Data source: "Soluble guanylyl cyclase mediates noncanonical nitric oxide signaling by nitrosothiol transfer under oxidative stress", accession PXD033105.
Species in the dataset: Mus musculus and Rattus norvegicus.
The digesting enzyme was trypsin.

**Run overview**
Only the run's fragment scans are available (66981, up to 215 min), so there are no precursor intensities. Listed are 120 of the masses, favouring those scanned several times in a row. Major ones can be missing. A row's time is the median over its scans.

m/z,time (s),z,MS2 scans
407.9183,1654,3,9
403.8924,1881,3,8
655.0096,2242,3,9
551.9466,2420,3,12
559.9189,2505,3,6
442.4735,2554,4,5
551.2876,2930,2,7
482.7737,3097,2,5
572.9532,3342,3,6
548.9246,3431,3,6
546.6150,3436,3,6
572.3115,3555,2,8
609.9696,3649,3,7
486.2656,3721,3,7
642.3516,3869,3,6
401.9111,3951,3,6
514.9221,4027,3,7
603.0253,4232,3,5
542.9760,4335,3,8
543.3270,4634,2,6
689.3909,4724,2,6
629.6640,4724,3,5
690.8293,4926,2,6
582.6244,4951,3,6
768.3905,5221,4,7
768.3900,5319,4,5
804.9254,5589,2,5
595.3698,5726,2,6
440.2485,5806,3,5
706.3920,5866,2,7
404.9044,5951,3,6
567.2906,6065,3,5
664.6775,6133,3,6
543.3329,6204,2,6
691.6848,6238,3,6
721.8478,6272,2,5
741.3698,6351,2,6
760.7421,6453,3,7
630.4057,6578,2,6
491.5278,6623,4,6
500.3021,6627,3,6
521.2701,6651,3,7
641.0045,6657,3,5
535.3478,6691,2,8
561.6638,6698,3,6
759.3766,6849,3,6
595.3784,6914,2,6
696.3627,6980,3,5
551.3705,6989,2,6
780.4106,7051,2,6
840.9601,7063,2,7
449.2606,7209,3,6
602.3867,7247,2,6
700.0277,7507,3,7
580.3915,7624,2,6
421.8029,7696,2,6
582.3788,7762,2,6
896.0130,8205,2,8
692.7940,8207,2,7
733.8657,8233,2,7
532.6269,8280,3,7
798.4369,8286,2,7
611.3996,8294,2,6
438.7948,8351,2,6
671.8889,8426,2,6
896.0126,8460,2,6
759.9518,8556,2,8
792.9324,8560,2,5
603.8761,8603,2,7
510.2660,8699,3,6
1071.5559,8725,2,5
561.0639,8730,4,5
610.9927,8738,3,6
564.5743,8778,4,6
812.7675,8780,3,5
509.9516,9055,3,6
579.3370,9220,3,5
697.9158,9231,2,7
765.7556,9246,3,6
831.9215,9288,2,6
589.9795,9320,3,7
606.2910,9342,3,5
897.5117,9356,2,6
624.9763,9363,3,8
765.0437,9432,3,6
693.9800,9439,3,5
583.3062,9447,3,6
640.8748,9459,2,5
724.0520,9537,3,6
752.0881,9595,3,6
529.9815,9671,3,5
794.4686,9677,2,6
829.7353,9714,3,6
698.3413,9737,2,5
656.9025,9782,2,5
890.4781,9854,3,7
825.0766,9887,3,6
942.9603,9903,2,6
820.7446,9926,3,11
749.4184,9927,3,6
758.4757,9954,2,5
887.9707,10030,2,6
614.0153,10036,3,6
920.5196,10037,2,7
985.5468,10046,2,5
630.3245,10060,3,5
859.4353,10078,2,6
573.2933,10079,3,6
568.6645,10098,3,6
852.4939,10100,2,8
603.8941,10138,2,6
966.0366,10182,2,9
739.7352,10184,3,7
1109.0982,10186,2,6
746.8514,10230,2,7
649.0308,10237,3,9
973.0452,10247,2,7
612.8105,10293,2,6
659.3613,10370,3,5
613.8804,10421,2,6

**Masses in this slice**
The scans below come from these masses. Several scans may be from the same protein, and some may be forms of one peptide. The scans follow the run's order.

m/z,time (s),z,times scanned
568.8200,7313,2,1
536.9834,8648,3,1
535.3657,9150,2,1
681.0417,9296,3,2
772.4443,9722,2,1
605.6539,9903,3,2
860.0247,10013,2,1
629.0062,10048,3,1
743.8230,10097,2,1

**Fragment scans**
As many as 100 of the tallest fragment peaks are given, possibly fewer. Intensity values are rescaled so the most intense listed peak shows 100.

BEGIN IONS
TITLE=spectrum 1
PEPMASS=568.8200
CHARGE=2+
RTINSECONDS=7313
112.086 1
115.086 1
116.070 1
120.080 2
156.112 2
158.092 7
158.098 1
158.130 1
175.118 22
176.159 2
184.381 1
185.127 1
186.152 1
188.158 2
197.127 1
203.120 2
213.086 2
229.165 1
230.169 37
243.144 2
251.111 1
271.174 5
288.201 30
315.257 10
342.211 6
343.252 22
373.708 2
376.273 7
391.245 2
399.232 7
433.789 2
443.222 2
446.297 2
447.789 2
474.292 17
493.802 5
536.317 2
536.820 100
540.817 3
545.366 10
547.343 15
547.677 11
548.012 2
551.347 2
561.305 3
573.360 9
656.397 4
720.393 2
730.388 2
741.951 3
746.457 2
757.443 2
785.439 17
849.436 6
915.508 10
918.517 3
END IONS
Likeliest peptide: [+229.1629]-LMVM[+15.9949]EIR - 99%
Source protein: Proteasome activator complex subunit 1 (Psme1, Q63797, Rattus norvegicus)
Annotated peaks:
| m/z | ion |
|---|---|
| 175.12 | y1 |
| 288.20 | y2 |
| 343.25 | b1 |
| 474.29 | b2 |
| 573.36 | b3 |
| 720.39 | b4 |
| 849.44 | b5 |
| 158.09 | y1-NH3 |
| 271.17 | y2-NH3 |
| 399.23 | y3-H2O |
| 730.39 | y6-CH4SO |
| 656.40 | b4-CH4SO |
| 785.44 | b5-CH4SO |
| 315.26 | a1 |
| 446.30 | a2 |
| 545.37 | a3 |
| 536.82 | precursor-CH4SO 2+ |
| 112.09 | R-NH3 immonium |
| 230.17 | tag ion |

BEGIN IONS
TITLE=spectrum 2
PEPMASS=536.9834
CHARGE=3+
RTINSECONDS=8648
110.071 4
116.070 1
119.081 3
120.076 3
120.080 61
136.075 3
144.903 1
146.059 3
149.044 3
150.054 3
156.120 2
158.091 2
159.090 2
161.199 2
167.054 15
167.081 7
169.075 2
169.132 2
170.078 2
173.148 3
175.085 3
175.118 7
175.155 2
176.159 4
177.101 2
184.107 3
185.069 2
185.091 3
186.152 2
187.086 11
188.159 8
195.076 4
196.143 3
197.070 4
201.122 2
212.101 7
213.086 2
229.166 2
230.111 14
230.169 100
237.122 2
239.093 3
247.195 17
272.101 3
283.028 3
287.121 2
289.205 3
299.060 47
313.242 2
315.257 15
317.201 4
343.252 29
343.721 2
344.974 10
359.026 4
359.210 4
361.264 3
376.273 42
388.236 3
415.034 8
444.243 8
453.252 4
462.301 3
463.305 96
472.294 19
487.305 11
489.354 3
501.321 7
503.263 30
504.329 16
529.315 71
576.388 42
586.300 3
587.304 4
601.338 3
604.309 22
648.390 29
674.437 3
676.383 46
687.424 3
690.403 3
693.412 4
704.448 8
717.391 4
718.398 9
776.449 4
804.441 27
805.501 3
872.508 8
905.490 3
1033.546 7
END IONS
Likeliest peptide: [+229.1629]-LEGFQTQISK[+229.1629] - 99%
Source protein: Proteasome activator complex subunit 1 (Psme1, Q63797, Rattus norvegicus)
Annotated peaks:
| m/z | ion |
|---|---|
| 376.27 | y1 |
| 463.31 | y2 |
| 576.39 | y3 |
| 704.45 | y4 |
| 805.50 | y5 |
| 343.25 | b1 |
| 472.29 | b2 |
| 529.32 | b3 |
| 676.38 | b4 |
| 804.44 | b5 |
| 905.49 | b6 |
| 1033.55 | b7 |
| 687.42 | y4-NH3 |
| 343.72 | y4-H2O 2+ |
| 315.26 | a1 |
| 501.32 | a3 |
| 648.39 | a4 |
| 776.45 | a5 |
| 201.12 | internal-IS |
| 212.10 | internal-QT-H2O |
| 230.11 | internal-QT |
| 120.08 | F immonium |
| 230.17 | tag ion |

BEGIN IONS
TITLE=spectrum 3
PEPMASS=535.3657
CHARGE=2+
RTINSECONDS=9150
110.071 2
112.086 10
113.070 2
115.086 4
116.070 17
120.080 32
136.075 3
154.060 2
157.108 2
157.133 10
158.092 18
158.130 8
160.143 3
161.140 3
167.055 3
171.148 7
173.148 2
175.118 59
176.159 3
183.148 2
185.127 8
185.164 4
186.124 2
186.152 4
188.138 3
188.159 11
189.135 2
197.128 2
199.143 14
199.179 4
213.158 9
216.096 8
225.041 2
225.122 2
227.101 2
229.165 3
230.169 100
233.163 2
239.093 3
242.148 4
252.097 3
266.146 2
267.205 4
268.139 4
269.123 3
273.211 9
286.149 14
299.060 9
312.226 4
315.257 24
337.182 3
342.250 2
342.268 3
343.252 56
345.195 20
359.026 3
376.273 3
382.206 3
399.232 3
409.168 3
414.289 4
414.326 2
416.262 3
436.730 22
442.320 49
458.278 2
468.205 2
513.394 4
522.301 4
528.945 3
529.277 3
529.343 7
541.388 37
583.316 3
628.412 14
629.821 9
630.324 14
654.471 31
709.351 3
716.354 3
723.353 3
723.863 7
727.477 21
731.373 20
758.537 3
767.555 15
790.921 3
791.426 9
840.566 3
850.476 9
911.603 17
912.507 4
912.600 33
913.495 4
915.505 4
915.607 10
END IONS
Likeliest peptide: [+229.1629]-IVVLLQR - 40% or [+229.1629]-LVVLLQR - 40%
I/L variants: identical fragment masses.
Source protein: Proteasome activator complex subunit 1 (Psme1, Q63797, Rattus norvegicus) (or a close relative), if the peptide is right
Annotated peaks for the leading candidate:
| m/z | ion |
|---|---|
| 175.12 | y1 |
| 416.26 | y3 |
| 529.34 | y4 |
| 628.41 | y5 |
| 727.48 | y6 |
| 343.25 | b1 |
| 442.32 | b2 |
| 541.39 | b3 |
| 654.47 | b4 |
| 767.56 | b5 |
| 157.11 | y1-H2O |
| 158.09 | y1-NH3 |
| 286.15 | y2-NH3 |
| 399.23 | y3-NH3 |
| 315.26 | a1 |
| 414.33 | a2 |
| 513.39 | a3 |
| 312.23 | internal-VVL |
| 112.09 | R-NH3 immonium |
| 230.17 | tag ion |

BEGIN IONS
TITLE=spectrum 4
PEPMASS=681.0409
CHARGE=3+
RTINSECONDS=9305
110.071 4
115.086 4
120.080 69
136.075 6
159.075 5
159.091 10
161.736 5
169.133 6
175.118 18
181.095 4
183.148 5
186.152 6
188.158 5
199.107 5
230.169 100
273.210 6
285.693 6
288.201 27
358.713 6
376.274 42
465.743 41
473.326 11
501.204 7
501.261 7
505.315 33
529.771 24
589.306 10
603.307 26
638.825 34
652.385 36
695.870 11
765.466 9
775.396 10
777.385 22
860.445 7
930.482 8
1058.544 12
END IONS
Likeliest peptide: [+229.1629]-RESAAADAGFALFEK[+229.1629] - 99%
Source protein: RNA-binding protein 5 (Rbm5, B2GV05, Rattus norvegicus)
Annotated peaks:
| m/z | ion |
|---|---|
| 376.27 | y1 |
| 505.32 | y2 |
| 652.39 | y3 |
| 765.47 | y4 |
| 930.48 | b7 |
| 465.74 | b7 2+ |
| 501.26 | b8 2+ |
| 1058.54 | b9 |
| 529.77 | b9 2+ |
| 603.31 | b10 2+ |
| 638.83 | b11 2+ |
| 159.08 | internal-SA |
| 120.08 | F immonium |
| 230.17 | tag ion |

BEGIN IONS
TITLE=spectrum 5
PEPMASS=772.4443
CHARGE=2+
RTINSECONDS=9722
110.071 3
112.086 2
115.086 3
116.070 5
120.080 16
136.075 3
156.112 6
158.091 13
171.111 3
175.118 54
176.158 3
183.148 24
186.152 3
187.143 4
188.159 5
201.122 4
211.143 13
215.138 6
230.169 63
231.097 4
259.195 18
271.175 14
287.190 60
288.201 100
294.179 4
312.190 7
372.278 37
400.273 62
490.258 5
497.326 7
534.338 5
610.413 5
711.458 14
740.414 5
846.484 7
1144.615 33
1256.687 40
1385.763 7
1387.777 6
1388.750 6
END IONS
Likeliest peptide: [+229.1629]-GLPITITESDIR - 99%
Source protein: RNA-binding protein 5 (Rbm5, B2GV05, Rattus norvegicus)
Annotated peaks:
| m/z | ion |
|---|---|
| 175.12 | y1 |
| 288.20 | y2 |
| 490.26 | y4 |
| 1144.62 | y10 |
| 287.19 | b1 |
| 400.27 | b2 |
| 497.33 | b3 |
| 610.41 | b4 |
| 711.46 | b5 |
| 1256.69 | b10 |
| 158.09 | y1-NH3 |
| 271.18 | y2-NH3 |
| 259.20 | a1 |
| 372.28 | a2 |
| 183.15 | internal-LP-CO |
| 187.14 | internal-IT-CO |
| 211.14 | internal-LP |
| 215.14 | internal-IT |
| 231.10 | internal-TE |
| 294.18 | internal-PIT-H2O |
| 312.19 | internal-PIT |
| 112.09 | R-NH3 immonium |
| 230.17 | tag ion |

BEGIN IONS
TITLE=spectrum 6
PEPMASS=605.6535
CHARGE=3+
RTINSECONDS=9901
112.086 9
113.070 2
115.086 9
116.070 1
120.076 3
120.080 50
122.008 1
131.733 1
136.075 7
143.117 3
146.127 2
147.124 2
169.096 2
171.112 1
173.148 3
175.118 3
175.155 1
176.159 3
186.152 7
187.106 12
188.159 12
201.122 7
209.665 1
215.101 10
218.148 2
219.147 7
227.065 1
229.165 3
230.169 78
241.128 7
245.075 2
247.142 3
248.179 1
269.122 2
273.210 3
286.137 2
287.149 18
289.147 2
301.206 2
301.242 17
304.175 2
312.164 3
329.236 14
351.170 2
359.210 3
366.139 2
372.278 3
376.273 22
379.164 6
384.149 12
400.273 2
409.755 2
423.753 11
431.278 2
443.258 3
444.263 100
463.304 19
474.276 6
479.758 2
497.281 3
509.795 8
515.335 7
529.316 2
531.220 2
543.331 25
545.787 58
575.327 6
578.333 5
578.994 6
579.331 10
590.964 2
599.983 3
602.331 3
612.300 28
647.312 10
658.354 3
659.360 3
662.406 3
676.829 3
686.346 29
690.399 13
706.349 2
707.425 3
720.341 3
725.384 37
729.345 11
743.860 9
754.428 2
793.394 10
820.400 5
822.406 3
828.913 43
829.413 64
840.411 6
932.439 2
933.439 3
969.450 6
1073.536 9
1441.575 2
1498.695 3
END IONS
Likeliest peptide: [+229.1629]-VDVFREDLC[+45.9877]SK[+229.1629] - 99%
Source protein: Proteasome activator complex subunit 1 (Psme1, Q63797, Rattus norvegicus)
Annotated peaks:
| m/z | ion |
|---|---|
| 376.27 | y1 |
| 463.30 | y2 |
| 612.30 | y3 |
| 725.38 | y4 |
| 840.41 | y5 |
| 969.45 | y6 |
| 686.35 | y9 2+ |
| 743.86 | y10 2+ |
| 329.24 | b1 |
| 444.26 | b2 |
| 543.33 | b3 |
| 690.40 | b4 |
| 423.75 | b5 2+ |
| 545.79 | b7 2+ |
| 602.33 | b8 2+ |
| 676.83 | b9 2+ |
| 720.34 | b10 2+ |
| 822.41 | y5-H2O |
| 479.76 | b6-NH3 2+ |
| 1073.54 | b7-NH3 |
| 301.24 | a1 |
| 515.34 | a3 |
| 662.41 | a4 |
| 187.11 | internal-DV-CO |
| 215.10 | internal-DV |
| 219.15 | internal-VF-CO |
| 227.07 | internal-ED-H2O |
| 245.08 | internal-ED |
| 247.14 | internal-VF |
| 304.18 | internal-FR |
| 112.09 | R-NH3 immonium |
| 120.08 | F immonium |
| 230.17 | tag ion |

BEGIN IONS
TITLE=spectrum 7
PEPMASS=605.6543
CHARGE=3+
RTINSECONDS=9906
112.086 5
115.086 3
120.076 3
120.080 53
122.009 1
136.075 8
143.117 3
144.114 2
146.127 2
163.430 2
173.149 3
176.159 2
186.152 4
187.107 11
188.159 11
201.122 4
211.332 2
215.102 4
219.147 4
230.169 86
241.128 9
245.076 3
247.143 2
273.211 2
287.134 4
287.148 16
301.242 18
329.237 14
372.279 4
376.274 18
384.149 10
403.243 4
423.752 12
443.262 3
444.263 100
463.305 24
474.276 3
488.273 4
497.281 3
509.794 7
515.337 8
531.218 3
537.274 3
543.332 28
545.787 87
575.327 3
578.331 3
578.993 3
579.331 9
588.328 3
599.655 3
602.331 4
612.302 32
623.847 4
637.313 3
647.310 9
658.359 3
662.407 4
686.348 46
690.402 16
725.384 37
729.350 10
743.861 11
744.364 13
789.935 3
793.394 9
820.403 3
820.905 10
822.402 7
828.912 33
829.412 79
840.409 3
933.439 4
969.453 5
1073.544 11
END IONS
The same precursor as scan 6 and at about the same time. The peaks in common include scan 6's y1, y2, y3, y4, y5, y6, y9 2+ and y10 2+.
Likeliest peptide: [+229.1629]-VDVFREDLC[+45.9877]SK[+229.1629] - 99%
Source protein: Proteasome activator complex subunit 1 (Psme1, Q63797, Rattus norvegicus)
Annotated peaks:
| m/z | ion |
|---|---|
| 376.27 | y1 |
| 463.31 | y2 |
| 612.30 | y3 |
| 725.38 | y4 |
| 840.41 | y5 |
| 969.45 | y6 |
| 686.35 | y9 2+ |
| 743.86 | y10 2+ |
| 329.24 | b1 |
| 444.26 | b2 |
| 543.33 | b3 |
| 690.40 | b4 |
| 423.75 | b5 2+ |
| 488.27 | b6 2+ |
| 545.79 | b7 2+ |
| 602.33 | b8 2+ |
| 822.40 | y5-H2O |
| 1073.54 | b7-NH3 |
| 537.27 | b7-NH3 2+ |
| 301.24 | a1 |
| 515.34 | a3 |
| 662.41 | a4 |
| 599.66 | precursor-H2O 3+ |
| 187.11 | internal-DV-CO |
| 215.10 | internal-DV |
| 219.15 | internal-VF-CO |
| 245.08 | internal-ED |
| 247.14 | internal-VF |
| 403.24 | internal-VFR |
| 112.09 | R-NH3 immonium |
| 120.08 | F immonium |
| 230.17 | tag ion |
| 744.36 | y10 2+ isotope |

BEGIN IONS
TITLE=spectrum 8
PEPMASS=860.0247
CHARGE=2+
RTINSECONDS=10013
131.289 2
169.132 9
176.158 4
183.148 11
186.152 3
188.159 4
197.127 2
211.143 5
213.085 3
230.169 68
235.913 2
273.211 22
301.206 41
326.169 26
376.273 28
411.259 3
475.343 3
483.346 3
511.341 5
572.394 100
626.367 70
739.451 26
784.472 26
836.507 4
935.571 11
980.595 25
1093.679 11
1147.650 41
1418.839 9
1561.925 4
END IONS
Likeliest peptide: [+229.1629]-APLDIPVPDPVK[+229.1629] - 99%
Source protein: Proteasome activator complex subunit 1 (Psme1, Q63797, Rattus norvegicus)
Annotated peaks:
| m/z | ion |
|---|---|
| 376.27 | y1 |
| 475.34 | y2 |
| 572.39 | y3 |
| 784.47 | y5 |
| 980.60 | y7 |
| 1093.68 | y8 |
| 1418.84 | y11 |
| 301.21 | b1 |
| 511.34 | b3 |
| 626.37 | b4 |
| 739.45 | b5 |
| 836.51 | b6 |
| 935.57 | b7 |
| 1147.65 | b9 |
| 273.21 | a1 |
| 483.35 | a3 |
| 169.13 | internal-PV-CO |
| 183.15 | internal-PL-CO |
| 197.13 | internal-PV |
| 211.14 | internal-PL |
| 213.09 | internal-PD |
| 326.17 | internal-PLD |
| 230.17 | tag ion |

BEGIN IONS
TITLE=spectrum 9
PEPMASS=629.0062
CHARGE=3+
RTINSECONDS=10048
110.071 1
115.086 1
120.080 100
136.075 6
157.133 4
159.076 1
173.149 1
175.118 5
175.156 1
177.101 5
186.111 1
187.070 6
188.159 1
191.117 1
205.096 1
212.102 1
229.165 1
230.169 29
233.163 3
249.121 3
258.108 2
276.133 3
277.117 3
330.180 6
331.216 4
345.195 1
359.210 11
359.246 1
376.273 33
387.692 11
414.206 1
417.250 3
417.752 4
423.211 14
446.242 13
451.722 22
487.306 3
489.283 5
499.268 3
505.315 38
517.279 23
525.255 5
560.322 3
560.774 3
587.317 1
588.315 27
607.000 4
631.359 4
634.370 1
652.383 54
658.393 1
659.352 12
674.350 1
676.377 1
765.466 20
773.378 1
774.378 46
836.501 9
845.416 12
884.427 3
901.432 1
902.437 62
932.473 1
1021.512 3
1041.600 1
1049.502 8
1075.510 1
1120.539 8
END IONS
Against scan 4, this peptide measures about 156.10 Da lighter. Recurring here: that scan's y1, y2, y3 and y4. Shifted by that mass: that scan's b7 to 774.38 (b6 here), b9 to 902.44 (b8 here).
Likeliest peptide: [+229.1629]-ESAAADAGFALFEK[+229.1629] - 99%
Source protein: RNA-binding protein 5 (Rbm5, B2GV05, Rattus norvegicus)
Annotated peaks:
| m/z | ion |
|---|---|
| 376.27 | y1 |
| 505.32 | y2 |
| 652.38 | y3 |
| 765.47 | y4 |
| 836.50 | y5 |
| 359.21 | b1 |
| 446.24 | b2 |
| 517.28 | b3 |
| 588.32 | b4 |
| 659.35 | b5 |
| 774.38 | b6 |
| 845.42 | b7 |
| 902.44 | b8 |
| 1049.50 | b9 |
| 1120.54 | b10 |
| 359.25 | y1-NH3 |
| 487.31 | y2-H2O |
| 634.37 | y3-H2O |
| 499.27 | b3-H2O |
| 884.43 | b8-H2O |
| 331.22 | a1 |
| 489.28 | a3 |
| 560.32 | a4 |
| 631.36 | a5 |
| 1021.51 | a9 |
| 159.08 | internal-SA |
| 177.10 | internal-GF-CO |
| 187.07 | internal-AD |
| 205.10 | internal-GF |
| 249.12 | internal-FE-CO |
| 258.11 | internal-AAD |
| 276.13 | internal-AGF |
| 277.12 | internal-FE |
| 120.08 | F immonium |
| 230.17 | tag ion |

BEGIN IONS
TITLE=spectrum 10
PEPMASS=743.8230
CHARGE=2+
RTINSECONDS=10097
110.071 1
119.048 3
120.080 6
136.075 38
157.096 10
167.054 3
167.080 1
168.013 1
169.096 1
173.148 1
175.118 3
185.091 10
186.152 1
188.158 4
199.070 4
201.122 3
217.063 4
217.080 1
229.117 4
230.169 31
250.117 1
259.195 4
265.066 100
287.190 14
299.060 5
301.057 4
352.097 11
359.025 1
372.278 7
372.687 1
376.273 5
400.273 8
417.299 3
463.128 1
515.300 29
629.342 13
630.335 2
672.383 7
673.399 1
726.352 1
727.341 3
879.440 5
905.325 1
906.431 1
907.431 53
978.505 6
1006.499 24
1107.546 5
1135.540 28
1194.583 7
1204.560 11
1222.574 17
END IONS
Likeliest peptide: [+229.1629]-GLDNDYVESPC[+45.9877] - 99%
Source protein: Transmembrane protein 204 (Tmem204, Q5M962, Rattus norvegicus)
Annotated peaks:
| m/z | ion |
|---|---|
| 168.01 | y1 |
| 265.07 | y2 |
| 352.10 | y3 |
| 287.19 | b1 |
| 400.27 | b2 |
| 515.30 | b3 |
| 629.34 | b4 |
| 907.43 | b6 |
| 1006.50 | b7 |
| 1135.54 | b8 |
| 1222.57 | b9 |
| 463.13 | y4-H2O |
| 726.35 | b5-H2O |
| 727.34 | b5-NH3 |
| 1204.56 | b9-H2O |
| 259.20 | a1 |
| 372.28 | a2 |
| 879.44 | a6 |
| 978.51 | a7 |
| 1107.55 | a8 |
| 1194.58 | a9 |
| 157.10 | internal-SP-CO |
| 167.08 | internal-SP-H2O |
| 185.09 | internal-SP |
| 199.07 | internal-ES-H2O |
| 201.12 | internal-LD-CO |
| 217.08 | internal-ES |
| 229.12 | internal-LD |
| 136.08 | Y immonium |
| 230.17 | tag ion |

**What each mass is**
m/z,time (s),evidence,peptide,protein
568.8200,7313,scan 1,[+229.1629]-LMVM[+15.9949]EIR,Psme1
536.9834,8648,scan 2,[+229.1629]-LEGFQTQISK[+229.1629],Psme1
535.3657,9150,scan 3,[+229.1629]-IVVLLQR (only a guess),"Psme1 (or a close relative), if the peptide is right"
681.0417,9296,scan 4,[+229.1629]-RESAAADAGFALFEK[+229.1629],Rbm5
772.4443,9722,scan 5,[+229.1629]-GLPITITESDIR,Rbm5
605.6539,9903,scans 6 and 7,[+229.1629]-VDVFREDLC[+45.9877]SK[+229.1629],Psme1
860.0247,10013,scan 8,[+229.1629]-APLDIPVPDPVK[+229.1629],Psme1
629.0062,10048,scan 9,[+229.1629]-ESAAADAGFALFEK[+229.1629],Rbm5
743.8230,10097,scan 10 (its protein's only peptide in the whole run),[+229.1629]-GLDNDYVESPC[+45.9877],Tmem204 (rests on one peptide)

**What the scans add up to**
- Scans 1, 2, 6, 7 and 8: 4 peptides of Proteasome activator complex subunit 1 (Psme1, Q63797, Rattus norvegicus). These scans cover residues 14-24, 59-70, 167-176 and 214-220 of its 249 residues. Scan 3 may belong here too.
- Scans 4, 5 and 9: 3 peptides of RNA-binding protein 5 (Rbm5, B2GV05, Rattus norvegicus). These scans cover residues 104-115 and 574-588 of its 815 residues.